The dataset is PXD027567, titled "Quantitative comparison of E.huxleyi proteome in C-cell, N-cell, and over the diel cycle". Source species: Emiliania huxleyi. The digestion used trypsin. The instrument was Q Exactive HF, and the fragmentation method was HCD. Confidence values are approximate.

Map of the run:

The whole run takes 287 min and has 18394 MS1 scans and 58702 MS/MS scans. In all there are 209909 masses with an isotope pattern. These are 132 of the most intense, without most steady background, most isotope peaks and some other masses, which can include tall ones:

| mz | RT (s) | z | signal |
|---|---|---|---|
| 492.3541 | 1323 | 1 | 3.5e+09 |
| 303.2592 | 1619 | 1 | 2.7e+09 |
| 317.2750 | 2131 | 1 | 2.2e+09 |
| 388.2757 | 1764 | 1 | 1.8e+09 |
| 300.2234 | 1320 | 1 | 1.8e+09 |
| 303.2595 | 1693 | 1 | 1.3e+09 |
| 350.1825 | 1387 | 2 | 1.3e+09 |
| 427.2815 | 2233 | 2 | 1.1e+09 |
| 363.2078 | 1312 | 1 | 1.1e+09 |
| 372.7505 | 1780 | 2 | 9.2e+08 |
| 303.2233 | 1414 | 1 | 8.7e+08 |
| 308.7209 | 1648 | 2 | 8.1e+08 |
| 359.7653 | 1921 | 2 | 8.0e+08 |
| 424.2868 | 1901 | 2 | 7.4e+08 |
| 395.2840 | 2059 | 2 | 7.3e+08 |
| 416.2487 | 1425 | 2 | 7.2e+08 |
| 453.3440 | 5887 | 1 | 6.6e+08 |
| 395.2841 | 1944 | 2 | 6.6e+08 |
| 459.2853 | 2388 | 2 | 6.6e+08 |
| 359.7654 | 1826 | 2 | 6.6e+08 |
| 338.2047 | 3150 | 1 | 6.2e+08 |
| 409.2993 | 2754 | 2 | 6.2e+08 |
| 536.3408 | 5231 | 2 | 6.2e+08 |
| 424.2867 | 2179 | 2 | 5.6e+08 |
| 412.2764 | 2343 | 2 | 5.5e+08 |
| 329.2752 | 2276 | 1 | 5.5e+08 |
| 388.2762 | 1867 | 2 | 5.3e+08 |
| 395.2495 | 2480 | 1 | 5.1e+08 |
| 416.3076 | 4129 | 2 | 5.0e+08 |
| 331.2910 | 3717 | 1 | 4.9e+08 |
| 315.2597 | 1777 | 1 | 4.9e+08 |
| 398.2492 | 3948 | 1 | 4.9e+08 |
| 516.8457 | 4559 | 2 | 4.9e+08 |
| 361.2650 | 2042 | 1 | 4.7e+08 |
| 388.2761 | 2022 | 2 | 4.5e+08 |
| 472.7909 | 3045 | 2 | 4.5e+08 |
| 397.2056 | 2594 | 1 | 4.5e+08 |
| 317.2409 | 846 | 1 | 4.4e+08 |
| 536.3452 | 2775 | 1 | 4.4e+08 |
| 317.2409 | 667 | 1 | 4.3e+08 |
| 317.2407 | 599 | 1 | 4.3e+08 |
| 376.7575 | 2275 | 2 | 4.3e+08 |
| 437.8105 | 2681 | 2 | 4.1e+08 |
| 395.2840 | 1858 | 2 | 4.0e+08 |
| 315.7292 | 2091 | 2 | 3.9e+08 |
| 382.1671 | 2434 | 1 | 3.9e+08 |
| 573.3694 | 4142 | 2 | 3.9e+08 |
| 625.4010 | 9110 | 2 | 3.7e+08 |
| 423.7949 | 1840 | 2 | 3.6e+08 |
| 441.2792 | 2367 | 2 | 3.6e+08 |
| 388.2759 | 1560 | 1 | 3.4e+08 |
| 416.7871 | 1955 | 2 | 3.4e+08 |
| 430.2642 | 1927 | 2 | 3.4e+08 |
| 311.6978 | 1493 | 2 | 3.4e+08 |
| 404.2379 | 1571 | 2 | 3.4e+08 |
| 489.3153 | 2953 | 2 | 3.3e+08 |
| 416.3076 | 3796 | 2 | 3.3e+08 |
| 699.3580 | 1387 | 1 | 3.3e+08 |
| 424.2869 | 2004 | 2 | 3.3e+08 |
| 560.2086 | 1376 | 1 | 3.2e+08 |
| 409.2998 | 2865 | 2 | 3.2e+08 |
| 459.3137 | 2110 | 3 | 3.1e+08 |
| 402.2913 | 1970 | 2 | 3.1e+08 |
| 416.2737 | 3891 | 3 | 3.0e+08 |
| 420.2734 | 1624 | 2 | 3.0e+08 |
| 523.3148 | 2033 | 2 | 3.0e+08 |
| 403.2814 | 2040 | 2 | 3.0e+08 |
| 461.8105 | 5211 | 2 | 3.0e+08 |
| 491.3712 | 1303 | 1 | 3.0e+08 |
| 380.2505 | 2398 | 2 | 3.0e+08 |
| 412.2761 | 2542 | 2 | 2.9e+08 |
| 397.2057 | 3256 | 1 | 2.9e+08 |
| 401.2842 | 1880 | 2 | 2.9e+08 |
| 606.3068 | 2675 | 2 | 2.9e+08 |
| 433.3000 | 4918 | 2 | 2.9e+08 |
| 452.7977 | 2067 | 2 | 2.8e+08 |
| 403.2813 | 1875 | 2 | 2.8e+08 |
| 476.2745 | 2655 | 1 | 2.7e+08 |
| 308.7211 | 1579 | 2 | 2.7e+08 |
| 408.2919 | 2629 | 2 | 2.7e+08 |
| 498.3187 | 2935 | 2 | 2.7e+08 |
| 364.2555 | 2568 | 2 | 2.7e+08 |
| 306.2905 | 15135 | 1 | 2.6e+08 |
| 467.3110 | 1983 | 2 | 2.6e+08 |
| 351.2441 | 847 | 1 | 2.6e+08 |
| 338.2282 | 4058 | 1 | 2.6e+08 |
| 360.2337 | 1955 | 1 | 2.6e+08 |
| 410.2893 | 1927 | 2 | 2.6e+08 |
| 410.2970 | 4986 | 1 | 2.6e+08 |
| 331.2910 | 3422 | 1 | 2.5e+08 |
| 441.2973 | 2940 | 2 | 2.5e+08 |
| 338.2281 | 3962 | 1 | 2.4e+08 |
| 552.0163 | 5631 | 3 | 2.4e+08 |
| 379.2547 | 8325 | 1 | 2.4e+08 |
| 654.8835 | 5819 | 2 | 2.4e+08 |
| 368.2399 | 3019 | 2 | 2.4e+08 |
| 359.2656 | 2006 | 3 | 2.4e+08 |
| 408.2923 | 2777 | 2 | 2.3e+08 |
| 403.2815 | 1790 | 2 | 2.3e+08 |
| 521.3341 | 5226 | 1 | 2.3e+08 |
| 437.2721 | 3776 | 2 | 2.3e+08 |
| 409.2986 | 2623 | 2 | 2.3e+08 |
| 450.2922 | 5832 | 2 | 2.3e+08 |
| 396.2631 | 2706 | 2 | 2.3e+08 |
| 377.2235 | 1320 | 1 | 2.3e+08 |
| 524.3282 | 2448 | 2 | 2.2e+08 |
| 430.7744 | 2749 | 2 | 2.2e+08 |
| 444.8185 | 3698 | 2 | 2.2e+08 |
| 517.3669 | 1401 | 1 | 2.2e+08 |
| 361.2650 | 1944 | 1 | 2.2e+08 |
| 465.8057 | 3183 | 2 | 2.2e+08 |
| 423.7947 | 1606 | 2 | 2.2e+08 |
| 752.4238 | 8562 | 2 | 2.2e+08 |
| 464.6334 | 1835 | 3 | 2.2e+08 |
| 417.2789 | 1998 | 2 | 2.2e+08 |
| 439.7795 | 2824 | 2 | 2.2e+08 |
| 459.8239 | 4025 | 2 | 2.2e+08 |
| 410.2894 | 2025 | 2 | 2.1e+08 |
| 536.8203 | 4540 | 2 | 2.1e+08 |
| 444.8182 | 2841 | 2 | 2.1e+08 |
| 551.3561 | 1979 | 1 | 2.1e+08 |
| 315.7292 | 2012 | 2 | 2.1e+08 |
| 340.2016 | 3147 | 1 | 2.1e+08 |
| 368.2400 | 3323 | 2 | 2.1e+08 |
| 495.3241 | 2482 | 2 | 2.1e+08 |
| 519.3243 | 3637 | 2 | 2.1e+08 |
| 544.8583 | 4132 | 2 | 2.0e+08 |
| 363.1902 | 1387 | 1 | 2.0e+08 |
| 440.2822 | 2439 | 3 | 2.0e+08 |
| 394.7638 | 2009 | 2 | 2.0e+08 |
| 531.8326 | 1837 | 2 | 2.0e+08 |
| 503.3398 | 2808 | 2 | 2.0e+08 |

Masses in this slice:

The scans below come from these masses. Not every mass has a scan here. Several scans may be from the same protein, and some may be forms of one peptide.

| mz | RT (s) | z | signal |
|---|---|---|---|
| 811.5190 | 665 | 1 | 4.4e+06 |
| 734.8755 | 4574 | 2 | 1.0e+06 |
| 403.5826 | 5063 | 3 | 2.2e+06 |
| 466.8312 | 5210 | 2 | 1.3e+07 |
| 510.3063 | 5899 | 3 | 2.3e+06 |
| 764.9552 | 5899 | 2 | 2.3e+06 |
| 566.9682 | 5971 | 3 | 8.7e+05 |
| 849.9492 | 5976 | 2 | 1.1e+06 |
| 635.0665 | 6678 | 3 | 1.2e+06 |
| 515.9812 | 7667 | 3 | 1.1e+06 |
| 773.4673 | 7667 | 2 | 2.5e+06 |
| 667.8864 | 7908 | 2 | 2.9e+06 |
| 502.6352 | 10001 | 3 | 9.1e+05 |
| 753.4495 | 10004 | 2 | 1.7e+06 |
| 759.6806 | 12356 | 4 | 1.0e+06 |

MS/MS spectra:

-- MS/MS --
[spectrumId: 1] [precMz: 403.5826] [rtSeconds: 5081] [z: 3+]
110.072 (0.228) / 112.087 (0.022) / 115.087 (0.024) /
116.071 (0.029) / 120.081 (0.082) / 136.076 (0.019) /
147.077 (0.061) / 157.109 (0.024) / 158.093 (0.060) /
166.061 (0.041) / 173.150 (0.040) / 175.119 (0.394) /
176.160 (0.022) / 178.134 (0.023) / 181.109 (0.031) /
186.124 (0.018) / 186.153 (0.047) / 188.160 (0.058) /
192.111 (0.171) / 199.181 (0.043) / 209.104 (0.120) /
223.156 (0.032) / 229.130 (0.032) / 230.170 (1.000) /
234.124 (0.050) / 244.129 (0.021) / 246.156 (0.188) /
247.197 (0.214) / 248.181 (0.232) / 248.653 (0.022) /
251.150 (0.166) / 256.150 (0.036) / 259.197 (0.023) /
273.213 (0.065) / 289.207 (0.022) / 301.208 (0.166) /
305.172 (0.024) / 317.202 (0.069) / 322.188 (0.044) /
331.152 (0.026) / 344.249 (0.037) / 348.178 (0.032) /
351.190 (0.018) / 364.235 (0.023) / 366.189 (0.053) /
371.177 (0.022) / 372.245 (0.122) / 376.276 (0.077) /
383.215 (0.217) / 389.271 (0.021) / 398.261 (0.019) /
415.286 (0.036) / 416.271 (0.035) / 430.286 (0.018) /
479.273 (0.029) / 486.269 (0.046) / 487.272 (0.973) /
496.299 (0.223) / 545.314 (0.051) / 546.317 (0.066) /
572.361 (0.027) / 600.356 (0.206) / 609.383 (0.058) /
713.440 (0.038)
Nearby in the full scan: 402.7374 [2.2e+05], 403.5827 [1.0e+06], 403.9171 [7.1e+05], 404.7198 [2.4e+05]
Proposed peptides:
* (tmt)-AADILLHAR, confident
Protein: Choline dehydrogenase (EMIHUDRAFT_441720, R1FBM9)
Assigned peaks:
m/z 230.170: tag ion
m/z 487.272: b3
m/z 175.119: y1
m/z 110.072: imm. H
m/z 496.299: y4
m/z 383.215: y3
m/z 600.356: b4
m/z 246.156: y2
m/z 192.111: y3^2
m/z 251.150: internal LH
m/z 301.208: b1
m/z 372.245: b2
m/z 209.104: internal HA
m/z 273.213: a1
m/z 158.093: y1-NH3
m/z 609.383: y5
m/z 366.189: y3-NH3
m/z 322.188: internal LHA
m/z 713.440: b5
m/z 344.249: a2
m/z 223.156: internal LH-CO
m/z 229.130: y2-NH3
m/z 181.109: internal HA-CO
m/z 479.273: y4-NH3
m/z 572.361: a4
m/z 157.109: y1-H2O
m/z 364.235: internal LLH
m/z 248.653: y4^2
m/z 112.087: imm. R-NH3

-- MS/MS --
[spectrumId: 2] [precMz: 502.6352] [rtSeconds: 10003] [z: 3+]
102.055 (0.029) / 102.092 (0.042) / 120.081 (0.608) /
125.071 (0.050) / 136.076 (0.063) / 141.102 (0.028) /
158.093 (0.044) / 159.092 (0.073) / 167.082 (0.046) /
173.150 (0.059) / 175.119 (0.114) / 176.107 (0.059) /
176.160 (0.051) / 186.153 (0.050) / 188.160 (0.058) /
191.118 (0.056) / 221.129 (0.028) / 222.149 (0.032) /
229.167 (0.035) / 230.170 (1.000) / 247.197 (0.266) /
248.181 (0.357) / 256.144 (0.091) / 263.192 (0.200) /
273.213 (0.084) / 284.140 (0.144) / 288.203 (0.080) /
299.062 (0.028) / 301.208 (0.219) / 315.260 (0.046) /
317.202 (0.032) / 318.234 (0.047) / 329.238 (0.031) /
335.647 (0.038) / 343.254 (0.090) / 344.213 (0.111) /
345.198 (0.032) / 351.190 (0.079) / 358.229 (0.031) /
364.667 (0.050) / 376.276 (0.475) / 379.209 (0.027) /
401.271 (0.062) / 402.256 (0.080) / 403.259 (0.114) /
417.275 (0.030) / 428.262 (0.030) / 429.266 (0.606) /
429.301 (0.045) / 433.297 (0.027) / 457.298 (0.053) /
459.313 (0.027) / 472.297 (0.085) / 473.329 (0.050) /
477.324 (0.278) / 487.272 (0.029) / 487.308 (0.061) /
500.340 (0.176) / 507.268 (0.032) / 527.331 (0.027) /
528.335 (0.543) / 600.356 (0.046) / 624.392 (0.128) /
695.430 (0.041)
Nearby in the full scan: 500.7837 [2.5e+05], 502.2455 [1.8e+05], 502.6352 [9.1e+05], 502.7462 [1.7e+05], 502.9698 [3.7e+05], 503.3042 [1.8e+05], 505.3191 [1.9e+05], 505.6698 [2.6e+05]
Proposed peptides:
* (tmt)-AQVPWAFTK(tmt), confident
Protein: Choline dehydrogenase (EMIHUDRAFT_441720, R1FBM9)
Assigned peaks:
m/z 230.170: tag ion
m/z 120.081: imm. F
m/z 429.266: b2
m/z 528.335: b3
m/z 376.276: y1
m/z 477.324: y2
m/z 301.208: b1
m/z 500.340: a3
m/z 284.140: internal PW
m/z 624.392: y3
m/z 256.144: internal PW-CO
m/z 273.213: a1
m/z 159.092: imm. W
m/z 401.271: a2
m/z 695.430: y4
m/z 459.313: y2-H2O

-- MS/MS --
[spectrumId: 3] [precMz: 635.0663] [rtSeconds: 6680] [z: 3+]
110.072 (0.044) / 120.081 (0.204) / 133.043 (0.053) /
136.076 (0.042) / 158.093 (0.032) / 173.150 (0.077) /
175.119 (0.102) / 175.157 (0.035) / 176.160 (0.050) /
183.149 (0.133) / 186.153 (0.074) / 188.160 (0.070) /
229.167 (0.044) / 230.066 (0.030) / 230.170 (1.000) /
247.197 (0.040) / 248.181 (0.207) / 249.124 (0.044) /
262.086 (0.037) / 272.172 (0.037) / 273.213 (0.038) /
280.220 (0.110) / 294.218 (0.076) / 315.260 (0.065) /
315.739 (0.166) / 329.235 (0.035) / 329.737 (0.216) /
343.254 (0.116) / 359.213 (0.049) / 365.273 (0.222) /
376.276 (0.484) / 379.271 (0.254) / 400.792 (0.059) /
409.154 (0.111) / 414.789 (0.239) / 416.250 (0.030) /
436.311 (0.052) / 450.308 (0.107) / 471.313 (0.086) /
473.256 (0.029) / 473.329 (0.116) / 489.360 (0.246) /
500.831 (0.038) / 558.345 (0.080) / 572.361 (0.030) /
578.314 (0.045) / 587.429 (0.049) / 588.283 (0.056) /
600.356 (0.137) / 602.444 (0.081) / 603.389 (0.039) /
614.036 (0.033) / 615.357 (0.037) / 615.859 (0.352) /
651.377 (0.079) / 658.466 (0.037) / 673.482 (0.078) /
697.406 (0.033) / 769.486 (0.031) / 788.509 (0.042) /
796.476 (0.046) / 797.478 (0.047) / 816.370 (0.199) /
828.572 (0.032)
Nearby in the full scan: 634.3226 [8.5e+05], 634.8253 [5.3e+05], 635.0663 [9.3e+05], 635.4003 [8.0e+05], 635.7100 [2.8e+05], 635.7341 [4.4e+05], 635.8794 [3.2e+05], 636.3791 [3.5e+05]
Proposed peptides:
* (tmt)-K(tmt)AVAATDDALLK(tmt), confident
Protein: Choline dehydrogenase (EMIHUDRAFT_441720, R1FBM9)
Assigned peaks:
m/z 230.170: tag ion
m/z 376.276: y1
m/z 615.859: b8^2
m/z 379.271: b3^2
m/z 489.360: y2
m/z 414.789: b4^2
m/z 329.737: b2^2
m/z 450.308: b5^2
m/z 602.444: y3
m/z 558.345: b7^2
m/z 651.377: b9^2
m/z 673.482: y4
m/z 294.218: b1^2
m/z 587.429: b1
m/z 788.509: y5
m/z 500.831: b6^2
m/z 658.466: b2
m/z 828.572: b4

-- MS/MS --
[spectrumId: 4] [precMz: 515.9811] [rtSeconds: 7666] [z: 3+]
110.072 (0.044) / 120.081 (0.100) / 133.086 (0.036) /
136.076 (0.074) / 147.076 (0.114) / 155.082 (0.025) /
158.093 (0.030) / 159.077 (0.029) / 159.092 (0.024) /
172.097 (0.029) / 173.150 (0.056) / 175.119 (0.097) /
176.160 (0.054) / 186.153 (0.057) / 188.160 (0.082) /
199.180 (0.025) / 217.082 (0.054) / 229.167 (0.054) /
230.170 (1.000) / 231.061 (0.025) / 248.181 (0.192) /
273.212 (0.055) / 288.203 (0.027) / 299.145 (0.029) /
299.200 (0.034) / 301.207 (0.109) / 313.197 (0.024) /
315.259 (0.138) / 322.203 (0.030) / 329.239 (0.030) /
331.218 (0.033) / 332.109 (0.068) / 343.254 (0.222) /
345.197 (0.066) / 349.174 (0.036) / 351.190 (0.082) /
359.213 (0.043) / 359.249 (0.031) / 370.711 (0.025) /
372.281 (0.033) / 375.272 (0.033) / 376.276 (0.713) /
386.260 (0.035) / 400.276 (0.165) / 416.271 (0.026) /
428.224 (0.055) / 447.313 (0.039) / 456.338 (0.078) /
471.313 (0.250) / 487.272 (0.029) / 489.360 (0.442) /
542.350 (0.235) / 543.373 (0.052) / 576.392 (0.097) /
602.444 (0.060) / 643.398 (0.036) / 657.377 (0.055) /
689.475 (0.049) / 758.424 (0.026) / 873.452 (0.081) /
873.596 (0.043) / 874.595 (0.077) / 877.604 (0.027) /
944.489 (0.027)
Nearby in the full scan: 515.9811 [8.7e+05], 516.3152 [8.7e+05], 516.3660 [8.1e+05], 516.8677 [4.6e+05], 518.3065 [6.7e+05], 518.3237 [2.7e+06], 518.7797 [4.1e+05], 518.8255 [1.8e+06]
Compared with scan 3, this peptide measures about 357.26 Da lighter. The peaks in common include that scan's y1, y2 and y3. Moved by the same mass: that scan's b2 to 301.207 (b1 here), b4 to 471.313 (b3 here).
Proposed peptides:
* (tmt)-AVAATDDALLK(tmt), confident
Protein: Choline dehydrogenase (EMIHUDRAFT_441720, R1FBM9)
Assigned peaks:
m/z 230.170: tag ion
m/z 376.276: y1
m/z 489.360: y2
m/z 471.313: b3
m/z 542.350: b4
m/z 400.276: b2
m/z 301.207: b1
m/z 873.452: b7
m/z 332.109: internal TDD
m/z 602.444: y3
m/z 273.212: a1
m/z 359.213: y8^3
m/z 643.398: b5
m/z 372.281: a2
m/z 359.249: y1-NH3
m/z 944.489: b8
m/z 758.424: b6

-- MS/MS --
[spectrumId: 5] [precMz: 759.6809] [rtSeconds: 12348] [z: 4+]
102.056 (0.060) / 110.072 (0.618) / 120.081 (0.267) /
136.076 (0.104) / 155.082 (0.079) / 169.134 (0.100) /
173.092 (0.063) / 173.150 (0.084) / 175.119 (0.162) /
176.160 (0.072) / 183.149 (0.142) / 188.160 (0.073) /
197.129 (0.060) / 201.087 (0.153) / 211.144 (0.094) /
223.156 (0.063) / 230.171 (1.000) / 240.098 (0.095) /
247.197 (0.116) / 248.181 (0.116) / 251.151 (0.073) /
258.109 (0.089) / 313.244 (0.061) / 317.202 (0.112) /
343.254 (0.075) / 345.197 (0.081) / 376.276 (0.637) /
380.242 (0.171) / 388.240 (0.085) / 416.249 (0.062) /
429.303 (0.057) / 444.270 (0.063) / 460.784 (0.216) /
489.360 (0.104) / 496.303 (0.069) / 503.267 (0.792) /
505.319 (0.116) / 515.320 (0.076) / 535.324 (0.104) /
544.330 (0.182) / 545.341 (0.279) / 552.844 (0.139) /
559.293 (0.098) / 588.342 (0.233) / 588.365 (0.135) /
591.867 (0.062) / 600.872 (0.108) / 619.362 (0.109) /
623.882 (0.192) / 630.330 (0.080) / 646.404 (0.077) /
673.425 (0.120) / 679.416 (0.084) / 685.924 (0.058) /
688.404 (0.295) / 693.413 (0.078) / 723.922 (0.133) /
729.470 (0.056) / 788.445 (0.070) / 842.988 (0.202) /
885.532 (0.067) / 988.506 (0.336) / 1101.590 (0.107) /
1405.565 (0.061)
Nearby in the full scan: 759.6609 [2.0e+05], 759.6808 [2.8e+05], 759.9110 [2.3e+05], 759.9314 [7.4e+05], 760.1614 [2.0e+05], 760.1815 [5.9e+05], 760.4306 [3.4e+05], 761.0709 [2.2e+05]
Proposed peptides:
* (tmt)-SADPFAK(tmt)PIIEGIHLGAAEDVASLR, fairly confident
Protein: Choline dehydrogenase (EMIHUDRAFT_441720, R1FBM9)
Assigned peaks:
m/z 230.171: tag ion
m/z 503.267: b3
m/z 110.072: imm. H
m/z 988.506: y10
m/z 545.341: y5
m/z 120.081: imm. F
m/z 588.342: b7^2
m/z 842.988: b12^2
m/z 175.119: y1
m/z 673.425: internal PFAK(tmt)
m/z 317.202: b1
m/z 1101.590: y11
m/z 388.240: b2
m/z 693.413: b9^2
m/z 102.056: imm. E

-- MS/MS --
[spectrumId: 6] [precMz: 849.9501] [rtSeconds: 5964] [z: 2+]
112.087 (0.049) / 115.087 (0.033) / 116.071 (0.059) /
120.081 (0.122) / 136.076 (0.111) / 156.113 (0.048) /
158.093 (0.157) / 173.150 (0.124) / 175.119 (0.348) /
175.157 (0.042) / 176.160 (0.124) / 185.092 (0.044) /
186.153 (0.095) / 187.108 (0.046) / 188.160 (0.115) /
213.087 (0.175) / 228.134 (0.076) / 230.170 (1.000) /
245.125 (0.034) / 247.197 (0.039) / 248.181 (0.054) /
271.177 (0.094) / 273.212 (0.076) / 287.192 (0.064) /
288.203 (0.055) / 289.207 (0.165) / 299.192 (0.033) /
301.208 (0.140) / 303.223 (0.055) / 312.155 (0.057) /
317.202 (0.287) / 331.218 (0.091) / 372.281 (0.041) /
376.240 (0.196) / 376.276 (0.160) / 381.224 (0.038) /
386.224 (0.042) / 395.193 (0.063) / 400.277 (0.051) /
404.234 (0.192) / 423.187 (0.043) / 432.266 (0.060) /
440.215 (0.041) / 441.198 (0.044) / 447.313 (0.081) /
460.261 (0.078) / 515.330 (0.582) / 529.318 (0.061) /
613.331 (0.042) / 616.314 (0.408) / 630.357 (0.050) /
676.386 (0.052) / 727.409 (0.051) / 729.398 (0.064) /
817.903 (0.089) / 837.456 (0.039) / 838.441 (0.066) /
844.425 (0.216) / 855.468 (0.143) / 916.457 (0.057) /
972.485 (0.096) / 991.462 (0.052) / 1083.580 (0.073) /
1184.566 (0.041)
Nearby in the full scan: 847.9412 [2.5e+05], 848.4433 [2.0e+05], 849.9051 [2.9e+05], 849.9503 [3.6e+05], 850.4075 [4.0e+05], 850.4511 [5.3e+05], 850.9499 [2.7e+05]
Proposed peptides:
* (tmt)-SSPDLDQPDVQIR, confident
Protein: Choline dehydrogenase (EMIHUDRAFT_441720, R1FBM9)
Assigned peaks:
m/z 230.170: tag ion
m/z 515.330: y4
m/z 616.314: b4
m/z 175.119: y1
m/z 317.202: b1
m/z 844.425: b6
m/z 376.240: a2
m/z 404.234: b2
m/z 213.087: internal PD
m/z 289.207: a1
m/z 158.093: y1-NH3
m/z 855.468: y7
m/z 972.485: b7
m/z 271.177: y2-NH3
m/z 228.134: internal VQ
m/z 1083.580: y9
m/z 838.441: y7-NH3
m/z 729.398: b5
m/z 312.155: internal PDV
m/z 288.203: y2
m/z 727.409: y6
m/z 630.357: y5
m/z 112.087: imm. R-NH3
m/z 441.198: internal PDLD
m/z 185.092: internal SP
m/z 613.331: y5-NH3
m/z 386.224: b2-H2O
m/z 1184.566: b9
m/z 440.215: internal QPDV
m/z 837.456: y7-H2O

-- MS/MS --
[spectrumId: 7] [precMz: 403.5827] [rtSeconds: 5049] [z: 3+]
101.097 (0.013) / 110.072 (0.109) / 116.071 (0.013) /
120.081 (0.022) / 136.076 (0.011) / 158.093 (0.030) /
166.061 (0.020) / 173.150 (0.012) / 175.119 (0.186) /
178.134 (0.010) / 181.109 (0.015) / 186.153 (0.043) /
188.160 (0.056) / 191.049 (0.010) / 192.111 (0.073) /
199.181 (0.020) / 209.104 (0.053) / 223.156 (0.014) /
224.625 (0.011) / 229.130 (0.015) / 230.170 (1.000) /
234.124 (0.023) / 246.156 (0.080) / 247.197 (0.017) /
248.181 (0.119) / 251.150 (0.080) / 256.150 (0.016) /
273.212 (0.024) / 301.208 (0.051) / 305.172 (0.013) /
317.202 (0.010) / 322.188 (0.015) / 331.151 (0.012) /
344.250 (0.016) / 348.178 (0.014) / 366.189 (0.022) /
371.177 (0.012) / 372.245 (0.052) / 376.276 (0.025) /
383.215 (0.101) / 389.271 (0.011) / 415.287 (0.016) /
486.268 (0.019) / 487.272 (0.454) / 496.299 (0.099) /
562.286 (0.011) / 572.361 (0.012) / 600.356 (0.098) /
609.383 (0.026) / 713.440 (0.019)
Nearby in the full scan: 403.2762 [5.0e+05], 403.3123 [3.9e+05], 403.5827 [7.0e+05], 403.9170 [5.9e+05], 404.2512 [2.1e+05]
The same precursor as scan 1. Recurring here: scan 1's b4, b5, y1, y2, y3, y3^2, y4 and y5.
Proposed peptides:
* (tmt)-AADILLHAR, confident
Protein: Choline dehydrogenase (EMIHUDRAFT_441720, R1FBM9)
Assigned peaks:
m/z 230.170: tag ion
m/z 487.272: b3
m/z 175.119: y1
m/z 110.072: imm. H
m/z 383.215: y3
m/z 496.299: y4
m/z 600.356: b4
m/z 246.156: y2
m/z 251.150: internal LH
m/z 192.111: y3^2
m/z 209.104: internal HA
m/z 372.245: b2
m/z 301.208: b1
m/z 158.093: y1-NH3
m/z 609.383: y5
m/z 273.212: a1
m/z 366.189: y3-NH3
m/z 713.440: b5
m/z 344.250: a2
m/z 229.130: y2-NH3
m/z 322.188: internal LHA
m/z 181.109: internal HA-CO
m/z 223.156: internal LH-CO
m/z 572.361: a4

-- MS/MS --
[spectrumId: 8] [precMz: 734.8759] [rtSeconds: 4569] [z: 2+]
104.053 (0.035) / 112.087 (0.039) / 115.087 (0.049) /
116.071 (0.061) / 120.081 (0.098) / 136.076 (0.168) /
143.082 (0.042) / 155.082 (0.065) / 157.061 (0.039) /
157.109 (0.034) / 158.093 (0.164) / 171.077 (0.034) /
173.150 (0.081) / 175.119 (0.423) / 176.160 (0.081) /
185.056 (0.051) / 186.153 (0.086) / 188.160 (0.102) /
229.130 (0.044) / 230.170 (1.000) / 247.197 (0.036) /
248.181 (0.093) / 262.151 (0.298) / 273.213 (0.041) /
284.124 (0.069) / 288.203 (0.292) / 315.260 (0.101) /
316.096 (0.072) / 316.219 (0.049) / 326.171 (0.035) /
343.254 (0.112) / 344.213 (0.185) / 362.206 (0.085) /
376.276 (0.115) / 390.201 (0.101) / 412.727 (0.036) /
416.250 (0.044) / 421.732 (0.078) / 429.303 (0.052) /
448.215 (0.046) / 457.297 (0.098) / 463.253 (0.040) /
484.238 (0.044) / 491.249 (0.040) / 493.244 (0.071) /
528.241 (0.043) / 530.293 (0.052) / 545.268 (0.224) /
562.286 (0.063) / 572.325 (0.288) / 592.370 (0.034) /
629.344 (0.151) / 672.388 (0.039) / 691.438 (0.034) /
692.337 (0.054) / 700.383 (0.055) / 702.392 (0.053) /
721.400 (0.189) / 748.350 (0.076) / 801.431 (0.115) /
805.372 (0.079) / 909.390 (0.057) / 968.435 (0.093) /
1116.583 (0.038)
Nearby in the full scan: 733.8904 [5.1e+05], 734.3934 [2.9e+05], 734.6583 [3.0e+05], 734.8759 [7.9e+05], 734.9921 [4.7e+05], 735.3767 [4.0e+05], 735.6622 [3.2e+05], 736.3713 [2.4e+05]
Proposed peptides:
* (tmt)-C(cam)TAADGYLAAAR, confident
Protein: Choline dehydrogenase (EMIHUDRAFT_441720, R1FBM9)
Assigned peaks:
m/z 230.170: tag ion
m/z 175.119: y1
m/z 721.400: y7
m/z 136.076: imm. Y
m/z 158.093: y1-NH3
m/z 390.201: b1
m/z 968.435: b7
m/z 362.206: a1
m/z 805.372: b6
m/z 748.350: b5
m/z 562.286: b3
m/z 229.130: y2-NH3
m/z 463.253: a2
m/z 491.249: b2
m/z 112.087: imm. R-NH3
m/z 157.109: y1-H2O

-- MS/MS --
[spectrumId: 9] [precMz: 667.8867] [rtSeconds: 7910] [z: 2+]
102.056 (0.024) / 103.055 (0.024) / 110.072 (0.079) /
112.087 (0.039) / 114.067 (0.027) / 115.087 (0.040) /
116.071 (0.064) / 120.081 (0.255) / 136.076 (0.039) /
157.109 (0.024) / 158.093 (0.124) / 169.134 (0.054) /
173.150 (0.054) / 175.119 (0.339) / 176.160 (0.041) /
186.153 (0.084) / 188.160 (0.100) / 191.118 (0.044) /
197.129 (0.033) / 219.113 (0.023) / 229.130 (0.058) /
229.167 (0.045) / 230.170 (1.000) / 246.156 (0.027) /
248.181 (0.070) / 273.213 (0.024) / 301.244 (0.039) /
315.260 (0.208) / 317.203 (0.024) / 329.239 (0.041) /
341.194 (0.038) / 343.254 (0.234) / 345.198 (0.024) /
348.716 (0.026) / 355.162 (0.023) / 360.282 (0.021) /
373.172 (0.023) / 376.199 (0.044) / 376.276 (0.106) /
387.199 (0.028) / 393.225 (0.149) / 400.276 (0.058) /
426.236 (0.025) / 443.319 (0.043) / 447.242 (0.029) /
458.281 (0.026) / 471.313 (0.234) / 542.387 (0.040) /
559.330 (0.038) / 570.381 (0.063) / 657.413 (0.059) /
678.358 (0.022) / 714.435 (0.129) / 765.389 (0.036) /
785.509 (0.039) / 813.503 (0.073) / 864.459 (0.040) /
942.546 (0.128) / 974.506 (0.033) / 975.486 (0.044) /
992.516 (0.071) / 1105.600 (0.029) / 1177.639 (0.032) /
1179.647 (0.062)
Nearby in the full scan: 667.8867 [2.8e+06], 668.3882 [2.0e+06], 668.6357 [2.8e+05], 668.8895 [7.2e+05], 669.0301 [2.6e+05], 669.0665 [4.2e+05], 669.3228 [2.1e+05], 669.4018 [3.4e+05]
Proposed peptides:
* (tmt)-LQVSGVEFAR, confident
Protein: Choline dehydrogenase (EMIHUDRAFT_441720, R1FBM9)
Assigned peaks:
m/z 230.170: tag ion
m/z 175.119: y1
m/z 120.081: imm. F
m/z 471.313: b2
m/z 343.254: b1
m/z 315.260: a1
m/z 393.225: y3
m/z 714.435: b5
m/z 942.546: b7
m/z 158.093: y1-NH3
m/z 813.503: b6
m/z 992.516: y9
m/z 570.381: b3
m/z 657.413: b4
m/z 229.130: y2-NH3
m/z 376.199: y3-NH3
m/z 975.486: y9-NH3
m/z 191.118: internal FA-CO
m/z 443.319: a2
m/z 542.387: a3
m/z 864.459: y8
m/z 785.509: a6
m/z 112.087: imm. R-NH3
m/z 765.389: y7
m/z 974.506: y9-H2O
m/z 246.156: y2
m/z 157.109: y1-H2O
m/z 102.056: imm. E
m/z 219.113: internal FA
m/z 373.172: internal SGVE
m/z 678.358: y6

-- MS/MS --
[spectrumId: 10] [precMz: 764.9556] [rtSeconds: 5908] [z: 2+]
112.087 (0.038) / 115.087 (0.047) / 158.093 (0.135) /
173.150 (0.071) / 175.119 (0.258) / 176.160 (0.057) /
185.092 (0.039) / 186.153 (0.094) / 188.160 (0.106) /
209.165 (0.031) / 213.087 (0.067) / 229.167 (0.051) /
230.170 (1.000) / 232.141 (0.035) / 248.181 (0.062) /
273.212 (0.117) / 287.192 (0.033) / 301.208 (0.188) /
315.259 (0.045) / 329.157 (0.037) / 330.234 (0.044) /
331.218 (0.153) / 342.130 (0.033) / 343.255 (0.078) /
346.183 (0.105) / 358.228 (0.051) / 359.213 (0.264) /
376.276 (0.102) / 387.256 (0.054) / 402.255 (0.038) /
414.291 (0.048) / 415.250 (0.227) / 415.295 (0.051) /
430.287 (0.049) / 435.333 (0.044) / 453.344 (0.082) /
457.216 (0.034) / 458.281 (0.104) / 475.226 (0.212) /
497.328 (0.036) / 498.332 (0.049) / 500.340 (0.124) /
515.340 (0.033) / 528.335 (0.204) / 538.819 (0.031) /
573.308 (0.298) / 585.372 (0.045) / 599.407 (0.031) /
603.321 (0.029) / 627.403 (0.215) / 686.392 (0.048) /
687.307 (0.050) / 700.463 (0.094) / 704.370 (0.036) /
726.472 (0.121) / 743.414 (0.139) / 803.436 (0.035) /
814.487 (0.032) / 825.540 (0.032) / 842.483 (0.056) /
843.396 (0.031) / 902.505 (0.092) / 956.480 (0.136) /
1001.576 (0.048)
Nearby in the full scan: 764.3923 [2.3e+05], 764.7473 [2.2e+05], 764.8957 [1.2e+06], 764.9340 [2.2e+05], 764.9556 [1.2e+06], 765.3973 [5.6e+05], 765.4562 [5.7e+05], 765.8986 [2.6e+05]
Proposed peptides:
* (tmt)-ANLVVVTGAQATR, confident
Protein: Choline dehydrogenase (EMIHUDRAFT_441720, R1FBM9)
Assigned peaks:
m/z 230.170: tag ion
m/z 175.119: y1
m/z 415.250: b2
m/z 627.403: b4
m/z 528.335: b3
m/z 301.208: b1
m/z 158.093: y1-NH3
m/z 500.340: a3
m/z 726.472: b5
m/z 273.212: a1
m/z 902.505: y9
m/z 387.256: a2
m/z 1001.576: y10
m/z 112.087: imm. R-NH3
m/z 704.370: y7
m/z 803.436: y8
m/z 825.540: b6
m/z 599.407: a4
m/z 603.321: y6
Looks chimeric with: (tmt)-EVDIGVPDENGR (2+, m/z 764.90): y2 232.141, y3 346.183, b2 458.281, y4 475.226, b3 573.308, b4 686.392, y6 687.307, b5 743.414, b6 842.483, y8 843.396, y9 956.480

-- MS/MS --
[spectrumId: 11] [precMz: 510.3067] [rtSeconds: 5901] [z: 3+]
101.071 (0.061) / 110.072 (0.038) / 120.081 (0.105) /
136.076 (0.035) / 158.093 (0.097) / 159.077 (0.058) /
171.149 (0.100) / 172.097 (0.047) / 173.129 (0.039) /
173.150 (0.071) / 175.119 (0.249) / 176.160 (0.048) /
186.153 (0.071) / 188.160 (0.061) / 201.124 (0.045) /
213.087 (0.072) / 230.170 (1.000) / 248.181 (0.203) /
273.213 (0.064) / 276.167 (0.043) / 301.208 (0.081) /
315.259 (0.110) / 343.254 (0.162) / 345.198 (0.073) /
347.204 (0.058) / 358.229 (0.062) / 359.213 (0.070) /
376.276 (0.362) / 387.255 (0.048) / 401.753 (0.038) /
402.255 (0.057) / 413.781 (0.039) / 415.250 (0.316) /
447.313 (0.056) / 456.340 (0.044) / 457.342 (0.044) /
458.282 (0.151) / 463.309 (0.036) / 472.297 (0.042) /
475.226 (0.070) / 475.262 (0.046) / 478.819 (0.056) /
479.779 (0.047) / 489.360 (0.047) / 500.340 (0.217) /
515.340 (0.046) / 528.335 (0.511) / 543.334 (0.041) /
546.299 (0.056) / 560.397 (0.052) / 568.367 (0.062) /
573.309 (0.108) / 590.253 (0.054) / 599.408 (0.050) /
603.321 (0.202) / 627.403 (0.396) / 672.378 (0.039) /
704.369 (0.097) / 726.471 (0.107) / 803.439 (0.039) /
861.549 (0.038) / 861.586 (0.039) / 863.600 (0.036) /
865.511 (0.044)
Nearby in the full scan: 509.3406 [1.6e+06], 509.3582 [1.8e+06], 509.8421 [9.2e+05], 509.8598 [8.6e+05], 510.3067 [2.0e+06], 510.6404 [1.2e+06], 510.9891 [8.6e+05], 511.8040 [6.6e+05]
The same neutral mass as scan 10, in a different charge state and at about the same time. The peaks in common include scan 10's b2, b3, b4, b5, y1, y6, y7 and y8.
Proposed peptides:
* (tmt)-ANLVVVTGAQATR, confident
Protein: Choline dehydrogenase (EMIHUDRAFT_441720, R1FBM9)
Assigned peaks:
m/z 230.170: tag ion
m/z 528.335: b3
m/z 627.403: b4
m/z 415.250: b2
m/z 175.119: y1
m/z 500.340: a3
m/z 603.321: y6
m/z 726.471: b5
m/z 158.093: y1-NH3
m/z 704.369: y7
m/z 301.208: b1
m/z 273.213: a1
m/z 101.071: imm. Q
m/z 347.204: y3
m/z 546.299: y5
m/z 599.408: a4
m/z 387.255: a2
m/z 475.262: y4
m/z 276.167: y2
m/z 803.439: y8

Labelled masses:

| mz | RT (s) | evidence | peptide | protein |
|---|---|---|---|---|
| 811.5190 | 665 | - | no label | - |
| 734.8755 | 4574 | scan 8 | (tmt)-C(cam)TAADGYLAAAR | Choline dehydrogenase (R1FBM9) |
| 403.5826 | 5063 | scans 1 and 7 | (tmt)-AADILLHAR | Choline dehydrogenase (R1FBM9) |
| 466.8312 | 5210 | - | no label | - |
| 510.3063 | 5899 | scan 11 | (tmt)-ANLVVVTGAQATR | Choline dehydrogenase (R1FBM9) |
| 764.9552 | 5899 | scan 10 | (tmt)-ANLVVVTGAQATR | Choline dehydrogenase (R1FBM9) |
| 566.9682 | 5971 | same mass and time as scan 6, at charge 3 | (tmt)-SSPDLDQPDVQIR | Choline dehydrogenase (R1FBM9) |
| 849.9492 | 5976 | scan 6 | (tmt)-SSPDLDQPDVQIR | Choline dehydrogenase (R1FBM9) |
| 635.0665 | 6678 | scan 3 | (tmt)-K(tmt)AVAATDDALLK(tmt) | Choline dehydrogenase (R1FBM9) |
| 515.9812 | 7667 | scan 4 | (tmt)-AVAATDDALLK(tmt) | Choline dehydrogenase (R1FBM9) |
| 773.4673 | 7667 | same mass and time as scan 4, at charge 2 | (tmt)-AVAATDDALLK(tmt) | Choline dehydrogenase (R1FBM9) |
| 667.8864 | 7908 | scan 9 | (tmt)-LQVSGVEFAR | Choline dehydrogenase (R1FBM9) |
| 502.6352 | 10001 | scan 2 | (tmt)-AQVPWAFTK(tmt) | Choline dehydrogenase (R1FBM9) |
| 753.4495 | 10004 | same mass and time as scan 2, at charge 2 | (tmt)-AQVPWAFTK(tmt) | Choline dehydrogenase (R1FBM9) |
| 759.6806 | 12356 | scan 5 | (tmt)-SADPFAK(tmt)PIIEGIHLGAAEDVASLR | Choline dehydrogenase (R1FBM9) |

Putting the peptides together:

- Scans 1, 2, 3, 4, 5, 6, 7, 8, 9, 10 and 11: 9 peptides of Choline dehydrogenase (EMIHUDRAFT_441720, R1FBM9). These scans cover residues 94-102, 245-256, 259-271, 284-293, 366-377, 412-424, 471-495 and 599-607 of its 629 residues.